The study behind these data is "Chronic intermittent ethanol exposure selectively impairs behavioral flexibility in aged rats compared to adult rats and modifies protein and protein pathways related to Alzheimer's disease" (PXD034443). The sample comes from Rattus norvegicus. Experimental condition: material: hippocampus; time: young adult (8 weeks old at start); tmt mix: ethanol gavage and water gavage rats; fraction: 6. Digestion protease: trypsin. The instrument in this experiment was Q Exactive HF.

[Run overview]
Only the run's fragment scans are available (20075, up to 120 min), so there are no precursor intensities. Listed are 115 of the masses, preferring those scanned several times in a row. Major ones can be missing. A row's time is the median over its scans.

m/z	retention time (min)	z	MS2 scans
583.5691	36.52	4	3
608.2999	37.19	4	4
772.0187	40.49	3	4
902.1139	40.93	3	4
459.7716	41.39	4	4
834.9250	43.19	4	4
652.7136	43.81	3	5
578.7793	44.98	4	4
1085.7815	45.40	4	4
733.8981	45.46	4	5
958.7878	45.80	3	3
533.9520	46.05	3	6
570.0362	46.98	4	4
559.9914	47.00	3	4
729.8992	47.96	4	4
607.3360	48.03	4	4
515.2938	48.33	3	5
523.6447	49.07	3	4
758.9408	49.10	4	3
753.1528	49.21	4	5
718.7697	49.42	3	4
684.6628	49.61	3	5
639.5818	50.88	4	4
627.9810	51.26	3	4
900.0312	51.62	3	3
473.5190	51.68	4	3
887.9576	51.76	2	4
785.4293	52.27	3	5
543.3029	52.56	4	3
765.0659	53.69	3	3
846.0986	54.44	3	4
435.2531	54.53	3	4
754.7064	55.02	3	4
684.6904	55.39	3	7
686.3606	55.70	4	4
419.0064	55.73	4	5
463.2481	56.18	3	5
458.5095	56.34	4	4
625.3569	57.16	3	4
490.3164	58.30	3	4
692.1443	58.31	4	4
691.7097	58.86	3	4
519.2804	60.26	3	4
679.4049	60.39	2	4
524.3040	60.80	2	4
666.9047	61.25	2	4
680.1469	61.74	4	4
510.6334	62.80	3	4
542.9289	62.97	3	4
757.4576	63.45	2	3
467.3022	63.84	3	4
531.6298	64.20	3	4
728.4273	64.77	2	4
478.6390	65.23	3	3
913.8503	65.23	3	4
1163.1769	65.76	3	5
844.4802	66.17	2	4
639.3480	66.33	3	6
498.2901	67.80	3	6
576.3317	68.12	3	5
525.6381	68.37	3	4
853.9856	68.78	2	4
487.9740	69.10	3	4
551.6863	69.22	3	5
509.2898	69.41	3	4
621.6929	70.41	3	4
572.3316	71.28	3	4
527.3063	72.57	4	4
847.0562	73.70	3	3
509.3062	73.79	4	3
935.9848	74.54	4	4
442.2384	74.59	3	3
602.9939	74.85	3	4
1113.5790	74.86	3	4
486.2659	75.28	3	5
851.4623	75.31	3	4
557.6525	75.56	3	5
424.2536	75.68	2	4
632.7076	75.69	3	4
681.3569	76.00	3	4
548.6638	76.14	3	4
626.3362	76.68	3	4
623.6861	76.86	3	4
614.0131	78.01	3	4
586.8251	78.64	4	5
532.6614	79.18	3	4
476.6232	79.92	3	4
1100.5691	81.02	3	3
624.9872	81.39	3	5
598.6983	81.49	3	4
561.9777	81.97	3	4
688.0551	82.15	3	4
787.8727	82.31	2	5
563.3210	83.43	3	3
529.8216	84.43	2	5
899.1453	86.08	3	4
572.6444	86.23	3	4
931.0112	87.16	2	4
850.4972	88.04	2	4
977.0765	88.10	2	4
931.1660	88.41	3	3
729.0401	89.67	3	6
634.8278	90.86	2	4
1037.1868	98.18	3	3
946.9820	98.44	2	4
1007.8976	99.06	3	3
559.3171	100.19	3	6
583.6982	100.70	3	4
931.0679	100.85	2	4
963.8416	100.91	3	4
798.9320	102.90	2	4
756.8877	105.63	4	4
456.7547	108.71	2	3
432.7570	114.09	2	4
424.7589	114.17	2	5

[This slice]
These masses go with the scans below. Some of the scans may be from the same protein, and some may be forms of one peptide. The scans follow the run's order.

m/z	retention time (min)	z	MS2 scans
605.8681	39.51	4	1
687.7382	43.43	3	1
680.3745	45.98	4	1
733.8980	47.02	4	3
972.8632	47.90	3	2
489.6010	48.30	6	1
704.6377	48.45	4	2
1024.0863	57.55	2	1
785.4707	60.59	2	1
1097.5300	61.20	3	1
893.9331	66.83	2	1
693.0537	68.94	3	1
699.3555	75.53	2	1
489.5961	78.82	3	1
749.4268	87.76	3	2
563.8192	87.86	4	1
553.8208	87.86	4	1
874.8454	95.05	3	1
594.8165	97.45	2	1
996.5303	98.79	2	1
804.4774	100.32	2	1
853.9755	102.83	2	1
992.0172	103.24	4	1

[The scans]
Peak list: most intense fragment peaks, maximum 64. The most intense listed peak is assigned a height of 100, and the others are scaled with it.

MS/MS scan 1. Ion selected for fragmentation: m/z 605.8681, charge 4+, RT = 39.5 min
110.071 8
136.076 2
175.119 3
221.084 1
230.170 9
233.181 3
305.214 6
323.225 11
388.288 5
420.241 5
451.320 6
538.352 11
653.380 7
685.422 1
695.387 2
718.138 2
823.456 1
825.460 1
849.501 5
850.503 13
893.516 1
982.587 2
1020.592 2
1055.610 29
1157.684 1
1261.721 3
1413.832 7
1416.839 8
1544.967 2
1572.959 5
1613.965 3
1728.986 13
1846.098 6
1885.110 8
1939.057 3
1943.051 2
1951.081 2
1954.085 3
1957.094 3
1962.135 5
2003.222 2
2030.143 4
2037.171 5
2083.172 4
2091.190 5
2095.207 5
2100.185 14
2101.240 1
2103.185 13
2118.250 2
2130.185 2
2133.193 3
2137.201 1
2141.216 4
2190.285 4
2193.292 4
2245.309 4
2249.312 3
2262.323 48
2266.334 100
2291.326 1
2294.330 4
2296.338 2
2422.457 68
Explained peaks: 305.214 is intact tag, 420.241 is b1, 451.320 is y1, 538.352 is y2, 653.380 is y3, 849.501 is y5
Sequences that fit:
1. (tmtpro)-DK(tmtpro)EASK(tmtpro)PVDSK(tmtpro) | high, 90%
Protein: Thrombospondin type-1 domain-containing protein 7A (Thsd7a, F1MA97)

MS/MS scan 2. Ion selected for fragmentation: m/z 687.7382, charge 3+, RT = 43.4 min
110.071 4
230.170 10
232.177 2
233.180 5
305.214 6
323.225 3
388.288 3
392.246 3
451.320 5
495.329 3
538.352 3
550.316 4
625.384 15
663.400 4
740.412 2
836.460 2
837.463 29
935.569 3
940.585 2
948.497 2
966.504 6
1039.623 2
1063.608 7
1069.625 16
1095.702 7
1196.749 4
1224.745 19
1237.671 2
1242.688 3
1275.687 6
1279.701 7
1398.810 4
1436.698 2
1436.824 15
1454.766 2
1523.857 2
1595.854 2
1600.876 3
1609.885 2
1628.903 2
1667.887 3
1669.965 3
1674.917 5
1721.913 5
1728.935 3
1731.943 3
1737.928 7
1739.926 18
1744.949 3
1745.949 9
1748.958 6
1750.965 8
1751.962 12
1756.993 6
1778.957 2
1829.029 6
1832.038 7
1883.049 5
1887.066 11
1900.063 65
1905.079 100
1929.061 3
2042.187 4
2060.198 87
Explained peaks: 305.214 is intact tag, 392.246 is b1, 451.320 is y1, 538.352 is y2, 550.316 is b3, 625.384 is y3, 663.400 is b4, 740.412 is y4, 837.463 is y5, 948.497 is y6-H2O, 966.504 is y6, 1095.702 is b5, 1196.749 is a6, 1224.745 is b6, 1398.810 is y7, 1436.824 is b8, 1523.857 is b9, 1669.965 is y10
Sequences that fit:
1. (tmtpro)-SGTLK(tmtpro)EPDSSK(tmtpro) | very high, 99%
Protein: Synapsin-2 (Syn2, Q63537)

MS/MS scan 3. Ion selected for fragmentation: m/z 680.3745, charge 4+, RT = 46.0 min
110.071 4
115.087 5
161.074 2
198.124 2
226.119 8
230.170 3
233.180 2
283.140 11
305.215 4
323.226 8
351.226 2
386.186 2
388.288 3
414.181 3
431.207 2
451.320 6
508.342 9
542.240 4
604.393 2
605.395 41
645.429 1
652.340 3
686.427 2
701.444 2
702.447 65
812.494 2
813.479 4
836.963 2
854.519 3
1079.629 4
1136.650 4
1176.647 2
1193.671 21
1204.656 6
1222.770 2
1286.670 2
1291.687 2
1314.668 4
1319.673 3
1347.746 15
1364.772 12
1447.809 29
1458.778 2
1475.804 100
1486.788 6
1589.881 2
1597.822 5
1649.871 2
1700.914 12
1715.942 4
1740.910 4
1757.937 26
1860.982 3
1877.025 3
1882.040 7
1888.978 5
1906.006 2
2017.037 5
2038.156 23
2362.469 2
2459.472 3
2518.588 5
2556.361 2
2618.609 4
Explained peaks: 198.124 is internal PQ-CO, 226.119 is internal PQ, 283.140 is internal PQG, 305.215 is intact tag, 414.181 is internal PQGM, 451.320 is y1, 508.342 is y2, 542.240 is internal PQGMQ, 605.395 is y3, 686.427 is b3, 702.447 is y4, 813.479 is y5-NH3, 854.519 is b5, 1079.629 is b7, 1136.650 is b8, 1176.647 is b9-NH3, 1193.671 is b9, 1347.746 is b11, 1447.809 is a12, 1458.778 is b12-NH3, 1475.804 is b12, 1700.914 is b14, 1740.910 is b15-NH3, 1757.937 is b15, 1860.982 is a16, 1888.978 is b16, 2017.037 is b17
Sequences that fit:
1. (tmtpro)-PQRPAPQGGPGQPQGMQPPGK(tmtpro) | high, 95%
Protein: Synapsin-2 (Syn2, Q63537)

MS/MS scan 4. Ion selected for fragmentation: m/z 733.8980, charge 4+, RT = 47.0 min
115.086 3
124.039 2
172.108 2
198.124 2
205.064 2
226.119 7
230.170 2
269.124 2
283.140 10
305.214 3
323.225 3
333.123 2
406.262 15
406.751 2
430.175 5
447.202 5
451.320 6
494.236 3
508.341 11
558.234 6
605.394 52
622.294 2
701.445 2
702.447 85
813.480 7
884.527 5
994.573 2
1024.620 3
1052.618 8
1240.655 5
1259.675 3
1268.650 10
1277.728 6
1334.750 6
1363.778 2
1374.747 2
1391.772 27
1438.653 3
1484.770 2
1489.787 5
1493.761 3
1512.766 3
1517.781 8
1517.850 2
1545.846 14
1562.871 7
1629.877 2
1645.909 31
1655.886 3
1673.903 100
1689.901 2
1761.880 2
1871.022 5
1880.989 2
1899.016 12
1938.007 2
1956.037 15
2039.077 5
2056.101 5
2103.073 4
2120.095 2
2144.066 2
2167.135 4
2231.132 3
Compared with scan 3, the neutral mass is about 214.09 Da heavier. Shared peaks include scan 3's y1, y2, y3 and y4. Moved by the same mass: that scan's b16 to 2103.073 (b18 here), b17 to 2231.132 (b19 here).
Explained peaks: 198.124 is internal PQ-CO, 205.064 is internal GM(ox), 226.119 is internal PQ, 269.124 is internal GGPG, 283.140 is internal PQG, 305.214 is intact tag, 333.123 is internal QGM(ox), 406.262 is b1, 430.175 is internal PQGM(ox), 451.320 is y1, 494.236 is internal PQGGPG, 508.341 is y2, 558.234 is internal PQGM(ox)Q, 605.394 is y3, 702.447 is y4, 813.480 is y5-NH3, 884.527 is b5, 1024.620 is a7, 1052.618 is b7, 1259.675 is y9, 1277.728 is b9, 1334.750 is b10, 1363.778 is a11, 1374.747 is b11-NH3, 1391.772 is b11, 1517.850 is a13, 1545.846 is b13, 1645.909 is a14, 1655.886 is b14-H2O, 1673.903 is b14, 1871.022 is a16, 1899.016 is b16, 1956.037 is b17, 2039.077 is b18-CH4SO, 2103.073 is b18, 2167.135 is b19-CH4SO, 2231.132 is b19
Sequences that fit:
1. (tmtpro)-TPPQRPAPQGGPGQPQGM(ox)QPPGK(tmtpro) | very high, 99%
Protein: Synapsin-2 (Syn2, Q63537)

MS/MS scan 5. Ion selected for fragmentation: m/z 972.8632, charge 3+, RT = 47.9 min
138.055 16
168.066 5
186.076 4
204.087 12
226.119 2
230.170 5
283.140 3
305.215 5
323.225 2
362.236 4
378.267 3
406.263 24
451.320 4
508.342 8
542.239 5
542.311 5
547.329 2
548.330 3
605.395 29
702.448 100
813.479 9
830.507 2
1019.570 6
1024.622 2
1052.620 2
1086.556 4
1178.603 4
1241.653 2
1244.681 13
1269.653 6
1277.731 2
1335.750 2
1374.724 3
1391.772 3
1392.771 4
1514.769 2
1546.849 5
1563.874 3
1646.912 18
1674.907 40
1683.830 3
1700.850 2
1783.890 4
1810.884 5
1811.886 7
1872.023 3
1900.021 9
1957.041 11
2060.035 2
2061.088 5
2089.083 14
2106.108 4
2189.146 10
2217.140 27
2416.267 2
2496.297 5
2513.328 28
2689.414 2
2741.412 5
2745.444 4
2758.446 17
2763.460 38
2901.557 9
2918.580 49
Compared with scan 4, this peptide measures about 16.00 Da lighter. Shared peaks include that scan's b1, b7, b9, b11, y1, y2, y3 and y4.
Explained peaks: 283.140 is internal PQG, 305.215 is intact tag, 378.267 is a1, 406.263 is b1, 451.320 is y1, 508.342 is y2, 542.239 is internal PQGMQ, 605.395 is y3, 702.448 is y4, 813.479 is y5-NH3, 830.507 is y5, 1024.622 is a7, 1052.620 is b7, 1277.731 is b9, 1391.772 is b11, 1392.771 is b11 13C, 2189.146 is y19
Sequences that fit:
1. (tmtpro)-TPPQRPAPQGGPGQPQGMQPPGK(tmtpro) | high, 90%
Protein: Synapsin-2 (Syn2, Q63537)

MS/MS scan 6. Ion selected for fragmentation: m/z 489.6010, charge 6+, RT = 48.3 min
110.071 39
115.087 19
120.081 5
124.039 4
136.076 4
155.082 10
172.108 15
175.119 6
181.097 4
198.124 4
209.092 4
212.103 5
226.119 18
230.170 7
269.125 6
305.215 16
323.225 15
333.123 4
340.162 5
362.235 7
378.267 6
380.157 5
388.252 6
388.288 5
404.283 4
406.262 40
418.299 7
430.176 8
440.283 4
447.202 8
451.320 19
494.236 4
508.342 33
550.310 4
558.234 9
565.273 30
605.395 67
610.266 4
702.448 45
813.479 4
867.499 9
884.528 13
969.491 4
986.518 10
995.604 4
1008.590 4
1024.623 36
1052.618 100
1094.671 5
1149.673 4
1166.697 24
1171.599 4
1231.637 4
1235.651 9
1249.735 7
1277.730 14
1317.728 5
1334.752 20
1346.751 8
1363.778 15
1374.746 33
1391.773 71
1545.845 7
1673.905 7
Same neutral mass as scan 4, at another charge. The peaks in common include that scan's b10, b11, b13, b14, y1, y2, y3 and y4.
Explained peaks: 155.082 is internal GP, 198.124 is internal PQ-CO, 212.103 is internal GGP, 226.119 is internal PQ, 269.125 is internal GGPG, 305.215 is intact tag, 333.123 is internal QGM(ox), 340.162 is internal PQGG, 378.267 is a1, 406.262 is b1, 430.176 is internal PQGM(ox), 451.320 is y1, 494.236 is internal PQGGPG, 508.342 is y2, 550.310 is internal PQRPA, 558.234 is internal PQGM(ox)Q, 565.273 is internal PGQPQG, 605.395 is y3, 702.448 is y4, 813.479 is y5-NH3, 867.499 is b5-NH3, 884.528 is b5, 1024.623 is a7, 1052.618 is b7, 1149.673 is b8, 1249.735 is a9, 1277.730 is b9, 1317.728 is b10-NH3, 1334.752 is b10, 1363.778 is a11, 1374.746 is b11-NH3, 1391.773 is b11, 1545.845 is b13, 1673.905 is b14
Sequences that fit:
1. (tmtpro)-TPPQRPAPQGGPGQPQGM(ox)QPPGK(tmtpro) | very high, 99%
Protein: Synapsin-2 (Syn2, Q63537)

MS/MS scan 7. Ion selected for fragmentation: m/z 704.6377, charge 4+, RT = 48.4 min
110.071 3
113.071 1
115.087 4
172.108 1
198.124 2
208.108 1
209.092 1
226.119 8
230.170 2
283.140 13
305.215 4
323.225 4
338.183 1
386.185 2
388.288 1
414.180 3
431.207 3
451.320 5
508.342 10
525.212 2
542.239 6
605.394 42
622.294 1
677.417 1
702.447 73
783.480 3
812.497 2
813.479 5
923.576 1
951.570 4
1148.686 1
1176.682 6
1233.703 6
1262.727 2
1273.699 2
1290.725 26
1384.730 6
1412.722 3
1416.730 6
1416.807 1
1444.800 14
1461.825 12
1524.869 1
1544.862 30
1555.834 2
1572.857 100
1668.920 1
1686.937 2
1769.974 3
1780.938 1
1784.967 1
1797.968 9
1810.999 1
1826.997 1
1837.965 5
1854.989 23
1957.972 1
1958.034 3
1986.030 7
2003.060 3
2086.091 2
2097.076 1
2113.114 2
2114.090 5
Compared with scan 3, this peptide measures about 97.05 Da heavier. Shared peaks include scan 3's y1, y2, y3 and y4. Shifted by that mass: scan 3's b3 to 783.480 (b4 here), b5 to 951.570 (b6 here), b7 to 1176.682 (b8 here), b8 to 1233.703 (b9 here), b9 to 1290.725 (b10 here).
Explained peaks: 198.124 is internal PQ-CO, 226.119 is internal PQ, 283.140 is internal PQG, 305.215 is intact tag, 414.180 is internal PQGM, 451.320 is y1, 508.342 is y2, 542.239 is internal PQGMQ, 605.394 is y3, 702.447 is y4, 783.480 is b4, 813.479 is y5-NH3, 923.576 is a6, 951.570 is b6, 1148.686 is a8, 1176.682 is b8, 1233.703 is b9, 1262.727 is a10, 1273.699 is b10-NH3, 1290.725 is b10, 1416.807 is a12, 1444.800 is b12, 1544.862 is a13, 1555.834 is b13-NH3, 1572.857 is b13, 1769.974 is a15, 1780.938 is b15-NH3, 1797.968 is b15, 1826.997 is a16, 1837.965 is b16-NH3, 1854.989 is b16, 1958.034 is a17, 1986.030 is b17, 2086.091 is a18, 2097.076 is b18-NH3, 2114.090 is b18
Sequences that fit:
1. (tmtpro)-PPQRPAPQGGPGQPQGMQPPGK(tmtpro) | very high, 99%
Protein: Synapsin-2 (Syn2, Q63537)

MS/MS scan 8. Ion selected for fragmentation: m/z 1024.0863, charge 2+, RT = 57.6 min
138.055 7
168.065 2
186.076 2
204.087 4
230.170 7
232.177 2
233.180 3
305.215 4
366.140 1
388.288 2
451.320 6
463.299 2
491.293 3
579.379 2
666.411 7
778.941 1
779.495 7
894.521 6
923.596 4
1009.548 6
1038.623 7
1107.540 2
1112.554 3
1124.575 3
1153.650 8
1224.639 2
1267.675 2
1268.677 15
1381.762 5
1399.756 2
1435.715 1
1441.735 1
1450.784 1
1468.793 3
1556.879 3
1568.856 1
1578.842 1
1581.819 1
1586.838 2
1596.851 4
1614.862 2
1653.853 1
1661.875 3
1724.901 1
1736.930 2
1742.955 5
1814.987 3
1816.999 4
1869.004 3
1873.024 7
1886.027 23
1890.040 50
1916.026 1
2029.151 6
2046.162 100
Explained peaks: 305.215 is intact tag, 451.320 is y1, 463.299 is a1, 491.293 is b1, 579.379 is y2, 666.411 is y3, 778.941 is y8²⁺, 779.495 is y4, 894.521 is y5, 923.596 is b2, 1009.548 is y6, 1038.623 is b3, 1107.540 is y7-NH3, 1124.575 is y7, 1153.650 is b4, 1268.677 is b5, 1381.762 is b6, 1450.784 is b7-H2O, 1468.793 is b7, 1556.879 is y8, 1568.856 is a8, 1578.842 is b8-H2O, 1596.851 is b8
Sequences that fit:
1. (tmtpro)-WK(tmtpro)DDDISQK(tmtpro) | very high, 99%
Protein: Holocytochrome c-type synthase (Hccs, D3ZL85)

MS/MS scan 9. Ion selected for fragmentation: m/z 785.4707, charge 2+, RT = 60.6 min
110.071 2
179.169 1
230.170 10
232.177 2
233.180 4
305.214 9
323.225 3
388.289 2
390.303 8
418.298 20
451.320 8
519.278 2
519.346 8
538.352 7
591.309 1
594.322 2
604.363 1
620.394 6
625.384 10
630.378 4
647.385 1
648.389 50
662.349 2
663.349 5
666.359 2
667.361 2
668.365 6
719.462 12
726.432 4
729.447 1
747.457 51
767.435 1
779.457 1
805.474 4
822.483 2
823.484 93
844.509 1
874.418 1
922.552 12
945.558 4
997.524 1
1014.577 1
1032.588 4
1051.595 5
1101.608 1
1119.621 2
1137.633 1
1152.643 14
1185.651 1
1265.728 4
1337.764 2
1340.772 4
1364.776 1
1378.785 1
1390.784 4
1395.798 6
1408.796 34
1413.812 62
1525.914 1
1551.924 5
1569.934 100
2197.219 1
Explained peaks: 305.214 is intact tag, 390.303 is a1, 418.298 is b1, 451.320 is y1, 519.346 is b2, 538.352 is y2, 620.394 is a3, 625.384 is y3, 630.378 is b3-H2O, 648.389 is b3, 719.462 is a4, 726.432 is y4, 729.447 is b4-H2O, 747.457 is b4, 805.474 is y5-H2O, 823.484 is y5, 844.509 is b5, 922.552 is y6, 945.558 is b6, 1014.577 is b7-H2O, 1032.588 is b7, 1051.595 is y7, 1101.608 is b8-H2O, 1119.621 is b8, 1152.643 is y8, 1569.934 is precursor
Sequences that fit:
1. (tmtpro)-LTEVPTSSK(tmtpro) | very high, 99%
Protein: Calmin (Clmn, A0A8I5ZQ75)

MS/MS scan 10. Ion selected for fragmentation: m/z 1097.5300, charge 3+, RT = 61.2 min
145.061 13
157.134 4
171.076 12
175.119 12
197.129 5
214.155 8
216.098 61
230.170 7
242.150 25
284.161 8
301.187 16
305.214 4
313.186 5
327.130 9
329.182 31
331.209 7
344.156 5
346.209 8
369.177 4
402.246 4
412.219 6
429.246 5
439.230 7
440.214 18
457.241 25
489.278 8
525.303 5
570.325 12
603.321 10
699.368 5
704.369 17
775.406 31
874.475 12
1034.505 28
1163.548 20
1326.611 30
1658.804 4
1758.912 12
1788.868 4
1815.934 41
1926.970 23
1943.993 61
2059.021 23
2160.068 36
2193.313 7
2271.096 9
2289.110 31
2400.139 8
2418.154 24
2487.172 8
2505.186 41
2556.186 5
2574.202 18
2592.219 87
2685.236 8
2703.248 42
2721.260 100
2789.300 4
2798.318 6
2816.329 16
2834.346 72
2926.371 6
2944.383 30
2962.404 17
Explained peaks: 145.061 is b2, 175.119 is y1, 214.155 is internal LQ-CO, 216.098 is b3, 242.150 is internal LQ, 301.187 is a4, 305.214 is intact tag, 313.186 is internal ALQ, 329.182 is b4, 331.209 is y3, 402.246 is y4, 429.246 is a5, 439.230 is b5-H2O, 440.214 is b5-NH3, 457.241 is b5, 489.278 is y5, 570.325 is b6, 603.321 is y6, 699.368 is b7, 704.369 is y7, 775.406 is y8, 874.475 is y9, 1034.505 is y10, 1163.548 is y11, 1326.611 is y12, 1758.912 is y13, 1815.934 is y14, 1926.970 is y15-NH3, 1943.993 is y15, 2059.021 is y16, 2160.068 is y17, 2271.096 is y18-H2O, 2289.110 is y18, 2400.139 is y19-H2O, 2418.154 is y19, 2487.172 is y20-H2O, 2505.186 is y20, 2574.202 is y21-H2O, 2592.219 is y21, 2703.248 is y22-H2O, 2721.260 is y22, 2816.329 is y23-H2O, 2834.346 is y23, 2944.383 is y24-H2O, 2962.404 is y24
Sequences that fit:
1. SGALQIESSEETDQGK(tmtpro)YEC(cam)VATNSAGVR | very high, 99%
Protein: Receptor-type tyrosine-protein phosphatase S (Ptprs, Q64605)

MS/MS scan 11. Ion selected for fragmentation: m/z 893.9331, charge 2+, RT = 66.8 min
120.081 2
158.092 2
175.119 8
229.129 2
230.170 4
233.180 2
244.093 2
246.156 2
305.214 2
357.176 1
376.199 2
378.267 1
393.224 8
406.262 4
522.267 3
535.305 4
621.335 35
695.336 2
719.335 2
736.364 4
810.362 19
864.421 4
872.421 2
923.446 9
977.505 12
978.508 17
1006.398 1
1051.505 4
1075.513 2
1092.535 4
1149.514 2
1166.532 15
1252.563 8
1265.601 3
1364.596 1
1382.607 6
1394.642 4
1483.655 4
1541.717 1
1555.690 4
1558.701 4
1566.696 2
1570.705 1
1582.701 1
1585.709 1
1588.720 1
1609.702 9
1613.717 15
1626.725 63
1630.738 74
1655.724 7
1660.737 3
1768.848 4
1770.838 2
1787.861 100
Explained peaks: 120.081 is imm. F, 158.092 is y1-NH3, 175.119 is y1, 229.129 is y2-NH3, 246.156 is y2, 305.214 is intact tag, 357.176 is internal DIQ, 376.199 is y3-NH3, 378.267 is a1, 393.224 is y3, 406.262 is b1, 522.267 is y4, 535.305 is b2, 621.335 is y5, 695.336 is b3, 719.335 is y6-NH3, 736.364 is y6, 810.362 is b4, 864.421 is y7, 923.446 is b5, 977.505 is y8, 1051.505 is b6, 1075.513 is y9-NH3, 1092.535 is y9, 1149.514 is b7-NH3, 1166.532 is b7, 1252.563 is y10, 1265.601 is b8, 1394.642 is b9, 1541.717 is b10
Sequences that fit:
1. (tmtpro)-TEC(cam)DIQDVEFAR | very high, 99%
Protein: Coronin-7 (Coro7, O35828)

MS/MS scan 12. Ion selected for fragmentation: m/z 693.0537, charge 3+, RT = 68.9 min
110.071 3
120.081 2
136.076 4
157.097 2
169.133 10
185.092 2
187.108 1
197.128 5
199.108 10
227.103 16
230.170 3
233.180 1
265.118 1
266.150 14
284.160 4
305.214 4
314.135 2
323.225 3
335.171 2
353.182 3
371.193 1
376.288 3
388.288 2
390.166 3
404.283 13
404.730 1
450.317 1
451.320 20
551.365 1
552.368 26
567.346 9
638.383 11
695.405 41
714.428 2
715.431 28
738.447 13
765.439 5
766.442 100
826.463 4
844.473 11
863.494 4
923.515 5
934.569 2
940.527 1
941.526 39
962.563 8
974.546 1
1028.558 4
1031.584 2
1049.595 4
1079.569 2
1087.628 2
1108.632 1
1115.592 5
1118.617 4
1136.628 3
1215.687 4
Explained peaks: 136.076 is imm. Y, 157.097 is internal SP-CO, 169.133 is internal PV-CO, 185.092 is internal SP, 187.108 is internal VS, 197.128 is internal PV, 199.108 is internal PE-CO, 227.103 is internal PE, 265.118 is internal YT, 266.150 is internal PVS-H2O, 284.160 is internal PVS, 305.214 is intact tag, 314.135 is internal SPE, 371.193 is internal PVSS, 376.288 is a1, 390.166 is internal PEY, 404.283 is b1, 451.320 is y1, 552.368 is y2, 567.346 is b2, 638.383 is b3, 695.405 is b4, 715.431 is y3, 738.447 is a5, 766.442 is b5, 826.463 is y4-H2O, 844.473 is y4, 863.494 is b6, 923.515 is y5-H2O, 934.569 is a7, 941.526 is y5, 962.563 is b7, 1028.558 is y6, 1031.584 is b8-H2O, 1049.595 is b8, 1108.632 is a9, 1115.592 is y7, 1118.617 is b9-H2O, 1136.628 is b9
Sequences that fit:
1. (tmtpro)-VYAGAPVSSPEYTK(tmtpro) | very high, 99%
Protein: Ubiquitin-conjugating enzyme E2 K (Ube2k, A0A8I6A356)

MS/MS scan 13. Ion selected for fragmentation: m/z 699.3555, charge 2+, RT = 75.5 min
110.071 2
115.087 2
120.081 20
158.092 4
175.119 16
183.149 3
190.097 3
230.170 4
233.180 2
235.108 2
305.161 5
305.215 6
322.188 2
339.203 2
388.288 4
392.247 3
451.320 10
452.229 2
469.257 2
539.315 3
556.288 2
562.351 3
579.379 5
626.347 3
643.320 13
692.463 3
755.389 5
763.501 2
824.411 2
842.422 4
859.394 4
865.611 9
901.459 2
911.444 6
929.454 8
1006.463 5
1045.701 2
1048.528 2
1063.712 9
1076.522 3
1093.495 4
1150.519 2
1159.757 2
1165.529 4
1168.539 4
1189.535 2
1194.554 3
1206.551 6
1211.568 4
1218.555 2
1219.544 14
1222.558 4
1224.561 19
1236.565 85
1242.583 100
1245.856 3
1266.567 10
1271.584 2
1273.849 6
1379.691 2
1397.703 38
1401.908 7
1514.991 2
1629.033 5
Explained peaks: 120.081 is imm. F, 158.092 is y1-NH3, 175.119 is y1, 305.161 is y2-NH3, 305.215 is intact tag, 322.188 is y2, 392.247 is b1, 452.229 is y3-NH3, 469.257 is y3, 539.315 is b2, 556.288 is y4, 626.347 is b3, 643.320 is y5, 755.389 is b4, 824.411 is b5-H2O, 842.422 is b5, 859.394 is y7, 901.459 is a6, 911.444 is b6-H2O, 929.454 is b6, 1006.463 is y8, 1048.528 is a7, 1076.522 is b7, 1397.703 is precursor
Sequences that fit:
1. (tmtpro)-SFSESSFFR | very high, 99%
Protein: Synapsin-2 (Syn2, Q63537)

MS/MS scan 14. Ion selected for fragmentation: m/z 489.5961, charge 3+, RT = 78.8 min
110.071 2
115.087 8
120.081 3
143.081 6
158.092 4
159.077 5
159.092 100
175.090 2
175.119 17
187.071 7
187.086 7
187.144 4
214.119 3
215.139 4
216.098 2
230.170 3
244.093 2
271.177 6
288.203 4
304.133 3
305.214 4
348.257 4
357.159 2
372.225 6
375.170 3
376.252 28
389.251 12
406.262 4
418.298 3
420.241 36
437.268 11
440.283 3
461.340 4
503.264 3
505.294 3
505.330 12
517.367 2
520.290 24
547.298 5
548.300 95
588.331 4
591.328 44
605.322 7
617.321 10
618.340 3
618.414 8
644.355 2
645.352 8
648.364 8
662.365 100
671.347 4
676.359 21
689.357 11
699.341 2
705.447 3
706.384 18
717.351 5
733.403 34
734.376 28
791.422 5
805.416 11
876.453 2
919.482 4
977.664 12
Explained peaks: 115.087 is internal AA-CO, 143.081 is internal AA, 158.092 is y1-NH3, 159.092 is imm. W, 175.119 is y1, 187.144 is internal TL-CO, 214.119 is internal AAA, 215.139 is internal TL, 271.177 is y2-NH3, 288.203 is y2, 304.133 is internal AMT, 305.214 is intact tag, 372.225 is y3-NH3, 375.170 is internal AAMT, 389.251 is y3, 420.241 is b1, 503.264 is y4-NH3, 520.290 is y4, 548.300 is b2, 591.328 is y5, 644.355 is y6-H2O, 662.365 is y6, 706.384 is a3, 717.351 is b3-NH3, 733.403 is y7, 734.376 is b3, 805.416 is b4, 876.453 is b5, 919.482 is y8
Sequences that fit:
1. (tmtpro)-DQWAAAMTLR | very high, 99%
Protein: Ubiquitin-conjugating enzyme E2 K (Ube2k, A0A8I6A356)

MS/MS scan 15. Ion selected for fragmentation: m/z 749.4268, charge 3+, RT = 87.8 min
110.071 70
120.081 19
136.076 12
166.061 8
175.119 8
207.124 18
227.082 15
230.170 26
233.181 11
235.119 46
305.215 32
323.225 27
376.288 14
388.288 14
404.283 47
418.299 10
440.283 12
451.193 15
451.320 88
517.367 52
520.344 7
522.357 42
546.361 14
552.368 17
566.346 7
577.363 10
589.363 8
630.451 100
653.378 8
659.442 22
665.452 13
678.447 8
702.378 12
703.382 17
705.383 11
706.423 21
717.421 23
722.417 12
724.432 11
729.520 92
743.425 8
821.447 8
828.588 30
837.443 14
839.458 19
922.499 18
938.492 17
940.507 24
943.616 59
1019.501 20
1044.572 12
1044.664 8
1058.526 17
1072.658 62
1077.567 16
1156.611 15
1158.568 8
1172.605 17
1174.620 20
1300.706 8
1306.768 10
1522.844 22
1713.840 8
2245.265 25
Explained peaks: 110.071 is imm. H, 207.124 is internal PH-CO, 235.119 is internal PH, 305.215 is intact tag, 376.288 is a1, 404.283 is b1, 451.193 is internal PHTD, 451.320 is y1, 517.367 is b2, 522.357 is y2, 630.451 is b3, 706.423 is y3-H2O, 724.432 is y3, 729.520 is b4, 743.425 is precursor-H2O³⁺, 821.447 is y4-H2O, 828.588 is b5, 839.458 is y4, 922.499 is y5-H2O, 940.507 is y5, 943.616 is b6, 1044.664 is a7, 1072.658 is b7, 1077.567 is y6, 1156.611 is y7-H2O, 1174.620 is y7, 1306.768 is b9, 1522.844 is b11
Sequences that fit:
1. (tmtpro)-VLLVVDEPHTDW(ox)AK(tmtpro) | high, 90%
Protein: Synapsin-2 (Syn2, Q63537)

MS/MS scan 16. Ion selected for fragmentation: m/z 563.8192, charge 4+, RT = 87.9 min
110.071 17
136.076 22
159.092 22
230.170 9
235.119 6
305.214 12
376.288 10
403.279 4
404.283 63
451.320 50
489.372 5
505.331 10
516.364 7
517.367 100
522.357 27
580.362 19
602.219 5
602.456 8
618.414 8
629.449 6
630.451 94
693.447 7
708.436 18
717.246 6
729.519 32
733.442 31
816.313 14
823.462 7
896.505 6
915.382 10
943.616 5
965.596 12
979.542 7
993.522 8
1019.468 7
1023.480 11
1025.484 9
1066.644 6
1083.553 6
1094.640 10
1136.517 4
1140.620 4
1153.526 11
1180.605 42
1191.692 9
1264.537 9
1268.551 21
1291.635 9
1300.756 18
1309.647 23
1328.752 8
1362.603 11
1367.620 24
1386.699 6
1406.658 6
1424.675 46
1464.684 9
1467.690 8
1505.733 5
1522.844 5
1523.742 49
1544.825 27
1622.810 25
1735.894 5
Compared with scan 15, this peptide measures about 5.99 Da heavier. Shared peaks include scan 15's b1, b2, b3, b4, b6, y1 and y2.
Explained peaks: 110.071 is imm. H, 159.092 is imm. W, 235.119 is internal PH, 305.214 is intact tag, 376.288 is a1, 404.283 is b1, 451.320 is y1, 489.372 is a2, 505.331 is y2-NH3, 517.367 is b2, 522.357 is y2, 602.456 is a3, 630.451 is b3, 708.436 is y3, 729.519 is b4, 823.462 is y4, 943.616 is b6, 1066.644 is a7, 1094.640 is b7, 1140.620 is y7-H2O, 1191.692 is b8, 1291.635 is y8-H2O, 1300.756 is a9, 1309.647 is y8, 1328.752 is b9, 1406.658 is y9-H2O, 1424.675 is y9, 1505.733 is y10-H2O, 1523.742 is y10, 1544.825 is b11, 1622.810 is y11, 1735.894 is y12
Sequences that fit:
1. (tmtpro)-VLLVVDEPHTDWAK(tmtpro) with a sodium ion in place of a proton (+21.982 Da) (unlocalised) | high, 90%
Protein: Synapsin-2 (Syn2, Q63537)

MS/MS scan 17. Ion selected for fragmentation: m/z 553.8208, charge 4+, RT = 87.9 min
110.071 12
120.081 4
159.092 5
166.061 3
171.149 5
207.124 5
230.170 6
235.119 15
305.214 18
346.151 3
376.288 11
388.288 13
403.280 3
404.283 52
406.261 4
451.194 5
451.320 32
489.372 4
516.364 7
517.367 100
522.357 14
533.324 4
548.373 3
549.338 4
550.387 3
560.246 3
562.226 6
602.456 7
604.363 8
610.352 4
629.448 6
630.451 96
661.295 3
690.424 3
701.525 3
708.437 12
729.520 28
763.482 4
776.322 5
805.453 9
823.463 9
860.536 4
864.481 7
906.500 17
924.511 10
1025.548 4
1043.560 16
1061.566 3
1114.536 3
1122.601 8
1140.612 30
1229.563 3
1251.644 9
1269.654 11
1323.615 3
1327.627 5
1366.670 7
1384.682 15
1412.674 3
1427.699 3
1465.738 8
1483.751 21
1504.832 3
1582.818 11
Relative to scan 15, this peptide measures about 34.00 Da lighter. Shared peaks include scan 15's b1, b2, b3, b4, y1 and y2. Shifted by that mass: that scan's y5 to 906.500, y6 to 1043.560, y7 to 1140.612.
Explained peaks: 110.071 is imm. H, 159.092 is imm. W, 207.124 is internal PH-CO, 235.119 is internal PH, 305.214 is intact tag, 376.288 is a1, 404.283 is b1, 451.320 is y1, 489.372 is a2, 517.367 is b2, 522.357 is y2, 602.456 is a3, 630.451 is b3, 690.424 is y3-H2O, 701.525 is a4, 708.437 is y3, 729.520 is b4, 805.453 is y4-H2O, 823.463 is y4, 906.500 is y5, 1025.548 is y6-H2O, 1043.560 is y6, 1122.601 is y7-H2O, 1140.612 is y7, 1251.644 is y8-H2O, 1269.654 is y8, 1366.670 is y9-H2O, 1384.682 is y9, 1465.738 is y10-H2O, 1483.751 is y10, 1504.832 is b11, 1582.818 is y11
Sequences that fit:
1. (tmtpro)-VLLVVDEPHT(-h2o)DWAK(tmtpro) | moderate, 65%
2. (tmtpro)-VLLVVDEPHTD(-h2o)WAK(tmtpro) | very low, 20%
Protein: Synapsin-2 (Syn2, Q63537)

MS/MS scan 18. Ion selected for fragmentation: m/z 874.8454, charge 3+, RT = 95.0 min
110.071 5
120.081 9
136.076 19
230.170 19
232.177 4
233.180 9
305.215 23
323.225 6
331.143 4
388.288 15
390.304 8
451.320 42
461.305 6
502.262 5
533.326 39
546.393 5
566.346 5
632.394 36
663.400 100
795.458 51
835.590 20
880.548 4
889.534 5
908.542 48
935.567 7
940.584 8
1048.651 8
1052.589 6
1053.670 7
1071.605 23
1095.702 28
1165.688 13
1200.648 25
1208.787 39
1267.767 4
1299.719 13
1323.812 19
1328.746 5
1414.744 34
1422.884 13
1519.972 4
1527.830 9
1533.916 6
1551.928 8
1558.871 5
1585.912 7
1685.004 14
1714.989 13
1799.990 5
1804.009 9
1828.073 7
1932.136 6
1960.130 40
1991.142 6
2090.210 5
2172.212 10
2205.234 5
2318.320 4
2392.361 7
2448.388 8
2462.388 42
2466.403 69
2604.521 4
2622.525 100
Explained peaks: 136.076 is imm. Y, 305.215 is intact tag, 390.304 is a1, 451.320 is y1, 533.326 is b2, 546.393 is internal IK(tmtpro), 566.346 is y2, 632.394 is b3, 663.400 is y3, 795.458 is b4, 880.548 is a5, 908.542 is b5, 1071.605 is b6, 1095.702 is y4, 1200.648 is b7, 1208.787 is y5, 1299.719 is b8, 1323.812 is y6, 1414.744 is b9, 1422.884 is y7, 1527.830 is b10, 1533.916 is y8-H2O, 1551.928 is y8, 1714.989 is y9, 1828.073 is y10, 1932.136 is a11, 1960.130 is b11, 1991.142 is y11, 2090.210 is y12, 2172.212 is b13, 2205.234 is y13, 2622.525 is precursor
Sequences that fit:
1. (tmtpro)-IDVYLYEVDIK(tmtpro)PDK(tmtpro) | very high, 99%
Protein: Protein argonaute-3 (Ago3, F1LUS2)

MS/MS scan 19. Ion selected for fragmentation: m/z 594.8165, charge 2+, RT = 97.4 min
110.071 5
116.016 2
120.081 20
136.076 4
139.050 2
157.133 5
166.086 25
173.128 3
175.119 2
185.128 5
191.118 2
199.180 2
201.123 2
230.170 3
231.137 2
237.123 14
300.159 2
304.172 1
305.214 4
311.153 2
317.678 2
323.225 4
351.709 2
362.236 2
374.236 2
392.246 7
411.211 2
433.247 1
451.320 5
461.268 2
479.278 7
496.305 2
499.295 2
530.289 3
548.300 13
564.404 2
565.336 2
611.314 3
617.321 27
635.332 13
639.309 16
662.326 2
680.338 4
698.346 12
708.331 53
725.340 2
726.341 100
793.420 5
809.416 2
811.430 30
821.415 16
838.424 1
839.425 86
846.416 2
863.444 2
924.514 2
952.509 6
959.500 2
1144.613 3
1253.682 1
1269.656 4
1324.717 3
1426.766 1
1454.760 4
Explained peaks: 120.081 is imm. F, 157.133 is internal IA-CO, 166.086 is y1, 173.128 is internal SL-CO, 185.128 is internal IA, 201.123 is internal SL, 237.123 is y2, 305.214 is intact tag, 392.246 is b1, 461.268 is b2-H2O, 479.278 is b2, 611.314 is a3, 639.309 is b3, 698.346 is a4, 708.331 is b4-H2O, 726.341 is b4, 811.430 is a5, 821.415 is b5-H2O, 839.425 is b5, 924.514 is a6, 952.509 is b6
Sequences that fit:
1. (tmtpro)-SSC(cam)SLIAF | very high, 99%
Protein: Coronin-7 (Coro7, O35828)

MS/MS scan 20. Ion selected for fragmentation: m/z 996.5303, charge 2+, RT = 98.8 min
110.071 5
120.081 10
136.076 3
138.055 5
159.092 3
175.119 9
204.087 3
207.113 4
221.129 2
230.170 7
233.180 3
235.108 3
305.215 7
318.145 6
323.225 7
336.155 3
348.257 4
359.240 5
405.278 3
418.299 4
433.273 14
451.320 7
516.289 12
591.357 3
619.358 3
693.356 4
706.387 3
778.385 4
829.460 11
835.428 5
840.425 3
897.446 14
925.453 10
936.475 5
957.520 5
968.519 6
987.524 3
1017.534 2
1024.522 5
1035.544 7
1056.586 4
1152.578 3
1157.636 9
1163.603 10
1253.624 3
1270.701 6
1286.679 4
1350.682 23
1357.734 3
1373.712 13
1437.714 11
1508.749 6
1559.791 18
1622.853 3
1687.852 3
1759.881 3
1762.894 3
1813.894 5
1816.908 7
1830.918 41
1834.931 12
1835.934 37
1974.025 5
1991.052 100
Explained peaks: 159.092 is imm. W, 175.119 is y1, 305.215 is intact tag, 359.240 is y3, 405.278 is a1, 433.273 is b1, 591.357 is a2, 619.358 is b2, 706.387 is b3, 829.460 is y7, 835.428 is b4, 936.475 is b5, 957.520 is y8, 987.524 is precursor-H2O²⁺, 1017.534 is b6-H2O, 1035.544 is b6, 1056.586 is y9, 1157.636 is y10, 1163.603 is b7, 1286.679 is y11, 1559.791 is y13
Sequences that fit:
1. (tmtpro)-QWSETVQPIMEALR | very high, 99%
Protein: COP9 signalosome complex subunit 8 (Cops8, Q6P4Z9)

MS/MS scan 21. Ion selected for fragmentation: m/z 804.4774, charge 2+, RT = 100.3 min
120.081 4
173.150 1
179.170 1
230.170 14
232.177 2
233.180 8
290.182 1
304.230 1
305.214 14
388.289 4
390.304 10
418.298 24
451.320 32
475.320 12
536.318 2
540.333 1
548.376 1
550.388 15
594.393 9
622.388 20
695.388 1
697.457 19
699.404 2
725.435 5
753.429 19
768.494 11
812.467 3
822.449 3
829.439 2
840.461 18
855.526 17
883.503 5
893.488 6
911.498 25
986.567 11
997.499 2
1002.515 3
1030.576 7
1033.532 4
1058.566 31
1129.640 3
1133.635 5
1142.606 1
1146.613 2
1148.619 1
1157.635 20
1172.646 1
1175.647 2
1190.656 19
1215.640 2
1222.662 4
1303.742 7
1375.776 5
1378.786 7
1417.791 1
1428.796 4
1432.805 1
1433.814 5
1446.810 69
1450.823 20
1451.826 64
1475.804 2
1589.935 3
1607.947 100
Explained peaks: 120.081 is imm. F, 305.214 is intact tag, 390.304 is a1, 418.298 is b1, 451.320 is y1, 475.320 is b2, 550.388 is y2, 594.393 is a3, 622.388 is b3, 697.457 is y3, 725.435 is a4, 753.429 is b4, 768.494 is y4, 812.467 is a5, 822.449 is b5-H2O, 840.461 is b5, 855.526 is y5, 883.503 is a6, 893.488 is b6-H2O, 911.498 is b6, 986.567 is y6, 1030.576 is a7, 1058.566 is b7, 1129.640 is a8, 1133.635 is y7, 1157.635 is b8, 1172.646 is y8-H2O, 1190.656 is y8, 1607.947 is precursor
Sequences that fit:
1. (tmtpro)-LGFMSAFVK(tmtpro) | very high, 99%
Protein: Dihydrolipoyllysine-residue succinyltransferase component of 2-oxoglutarate dehydrogenase complex, mitochondrial (Dlst, Q01205)

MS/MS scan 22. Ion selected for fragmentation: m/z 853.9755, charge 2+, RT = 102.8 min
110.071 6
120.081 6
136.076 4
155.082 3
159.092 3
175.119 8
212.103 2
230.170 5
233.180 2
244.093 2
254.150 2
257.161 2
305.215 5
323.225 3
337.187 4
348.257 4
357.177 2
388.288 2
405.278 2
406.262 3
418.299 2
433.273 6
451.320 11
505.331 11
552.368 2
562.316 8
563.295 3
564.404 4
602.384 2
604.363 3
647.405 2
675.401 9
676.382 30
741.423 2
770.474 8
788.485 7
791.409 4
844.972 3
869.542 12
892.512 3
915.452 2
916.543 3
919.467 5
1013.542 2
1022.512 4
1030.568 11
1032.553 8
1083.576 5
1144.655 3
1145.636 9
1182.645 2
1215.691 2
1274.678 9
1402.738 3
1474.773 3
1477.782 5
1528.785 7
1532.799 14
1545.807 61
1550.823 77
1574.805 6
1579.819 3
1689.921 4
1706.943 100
Explained peaks: 175.119 is y1, 257.161 is y2-NH3, 305.215 is intact tag, 357.177 is internal IQD, 405.278 is a1, 433.273 is b1, 562.316 is b2, 563.295 is y5, 647.405 is a3, 675.401 is b3, 676.382 is y6, 770.474 is b4-H2O, 788.485 is b4, 791.409 is y7, 844.972 is precursor-H2O²⁺, 916.543 is b5, 919.467 is y8, 1032.553 is y9, 1144.655 is b7, 1145.636 is y10, 1215.691 is b8, 1274.678 is y11, 1706.943 is precursor
Sequences that fit:
1. (tmtpro)-QEIIQDLASMVR | low, 60%
2. (tmtpro)-QEIIQDLAAM(ox)VR | very low, 35%
Protein: Protein argonaute-3 (Ago3, F1LUS2), if the peptide is right

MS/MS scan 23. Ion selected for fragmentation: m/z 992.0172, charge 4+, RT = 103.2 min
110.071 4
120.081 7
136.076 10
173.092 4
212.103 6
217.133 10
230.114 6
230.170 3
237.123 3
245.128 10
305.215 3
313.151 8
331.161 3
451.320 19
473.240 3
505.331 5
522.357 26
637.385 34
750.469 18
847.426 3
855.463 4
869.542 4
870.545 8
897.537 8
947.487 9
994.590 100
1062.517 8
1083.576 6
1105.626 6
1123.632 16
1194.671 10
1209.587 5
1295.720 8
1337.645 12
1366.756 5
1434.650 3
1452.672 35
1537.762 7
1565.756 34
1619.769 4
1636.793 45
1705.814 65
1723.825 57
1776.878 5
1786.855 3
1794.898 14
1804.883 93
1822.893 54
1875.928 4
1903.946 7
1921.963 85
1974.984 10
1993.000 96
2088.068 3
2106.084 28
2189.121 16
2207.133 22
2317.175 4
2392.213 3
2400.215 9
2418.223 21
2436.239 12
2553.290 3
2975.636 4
Explained peaks: 110.071 is imm. H, 120.081 is imm. F, 136.076 is imm. Y, 173.092 is internal AT, 212.103 is internal TQ-H2O, 217.133 is internal PF-CO, 230.114 is internal TQ, 245.128 is internal PF, 305.215 is intact tag, 313.151 is internal TQT-H2O, 331.161 is internal TQT, 451.320 is y1, 473.240 is internal PFID, 505.331 is a2, 522.357 is y2, 637.385 is y3, 750.469 is y4, 897.537 is y5, 947.487 is b5, 994.590 is y6, 1062.517 is b6, 1105.626 is y7-H2O, 1123.632 is y7, 1194.671 is y8, 1209.587 is b7, 1295.720 is y9, 1337.645 is b8, 1366.756 is y10, 1434.650 is b9-H2O, 1452.672 is b9, 1537.762 is a10, 1565.756 is b10, 1619.769 is b11-NH3, 1636.793 is b11, 1705.814 is b12-H2O, 1723.825 is b12, 1794.898 is a13, 1804.883 is b13-H2O, 1822.893 is b13, 1903.946 is b14-H2O, 1921.963 is b14, 1974.984 is b15-H2O, 1993.000 is b15, 2088.068 is b16-H2O, 2106.084 is b16, 2189.121 is b17-H2O, 2207.133 is b17, 2317.175 is b18-H2O, 2418.223 is b19-H2O, 2436.239 is b19
Sequences that fit:
1. (tmtpro)-VENHYDFQDIASVVALTQTYATAEPFIDAK(tmtpro) | very high, 99%
Protein: Synapsin-2 (Syn2, Q63537)

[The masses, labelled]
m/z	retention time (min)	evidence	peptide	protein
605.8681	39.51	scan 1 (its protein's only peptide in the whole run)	(tmtpro)-DK(tmtpro)EASK(tmtpro)PVDSK(tmtpro)	Thsd7a (rests on one peptide)
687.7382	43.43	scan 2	(tmtpro)-SGTLK(tmtpro)EPDSSK(tmtpro)	Syn2
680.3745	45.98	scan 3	(tmtpro)-PQRPAPQGGPGQPQGMQPPGK(tmtpro)	Syn2
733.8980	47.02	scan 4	(tmtpro)-TPPQRPAPQGGPGQPQGM(ox)QPPGK(tmtpro)	Syn2
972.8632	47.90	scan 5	(tmtpro)-TPPQRPAPQGGPGQPQGMQPPGK(tmtpro)	Syn2
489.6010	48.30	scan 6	(tmtpro)-TPPQRPAPQGGPGQPQGM(ox)QPPGK(tmtpro)	Syn2
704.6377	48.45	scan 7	(tmtpro)-PPQRPAPQGGPGQPQGMQPPGK(tmtpro)	Syn2
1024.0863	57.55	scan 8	(tmtpro)-WK(tmtpro)DDDISQK(tmtpro)	Hccs
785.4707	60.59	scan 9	(tmtpro)-LTEVPTSSK(tmtpro)	Clmn
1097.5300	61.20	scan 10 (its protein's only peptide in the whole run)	SGALQIESSEETDQGK(tmtpro)YEC(cam)VATNSAGVR	Ptprs (rests on one peptide)
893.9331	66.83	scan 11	(tmtpro)-TEC(cam)DIQDVEFAR	Coro7
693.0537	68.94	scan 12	(tmtpro)-VYAGAPVSSPEYTK(tmtpro)	Ube2k
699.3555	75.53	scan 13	(tmtpro)-SFSESSFFR	Syn2
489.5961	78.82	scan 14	(tmtpro)-DQWAAAMTLR	Ube2k
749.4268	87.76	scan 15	(tmtpro)-VLLVVDEPHTDW(ox)AK(tmtpro)	Syn2
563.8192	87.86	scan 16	(tmtpro)-VLLVVDEPHTDWAK(tmtpro) + a sodium ion in place of a proton (+21.982 Da) (site open)	Syn2
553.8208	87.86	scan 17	(tmtpro)-VLLVVDEPHT(-h2o)DWAK(tmtpro) (site uncertain)	Syn2
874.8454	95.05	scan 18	(tmtpro)-IDVYLYEVDIK(tmtpro)PDK(tmtpro)	Ago3
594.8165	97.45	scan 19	(tmtpro)-SSC(cam)SLIAF	Coro7
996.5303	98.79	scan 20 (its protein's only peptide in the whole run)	(tmtpro)-QWSETVQPIMEALR	Cops8 (rests on one peptide)
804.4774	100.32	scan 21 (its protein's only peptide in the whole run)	(tmtpro)-LGFMSAFVK(tmtpro)	Dlst (rests on one peptide)
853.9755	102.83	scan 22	(tmtpro)-QEIIQDLASMVR (uncertain)	Ago3, if the peptide is right
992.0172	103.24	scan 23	(tmtpro)-VENHYDFQDIASVVALTQTYATAEPFIDAK(tmtpro)	Syn2

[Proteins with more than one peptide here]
- Scans 2, 3, 4, 5, 6, 7, 13, 15, 16, 17 and 23: 7 peptides of Synapsin-2 (Syn2, Q63537). These scans cover residues 116-129, 283-312, 438-471 and 552-560 of its 586 residues.
- Scans 11 and 19: 2 peptides of Coronin-7 (Coro7, O35828). These scans cover residues 40-47 and 785-796 of its 922 residues.
- Scans 12 and 14: 2 peptides of Ubiquitin-conjugating enzyme E2 K (Ube2k, A0A8I6A356). These scans cover residues 169-178 and 222-235 of its 271 residues.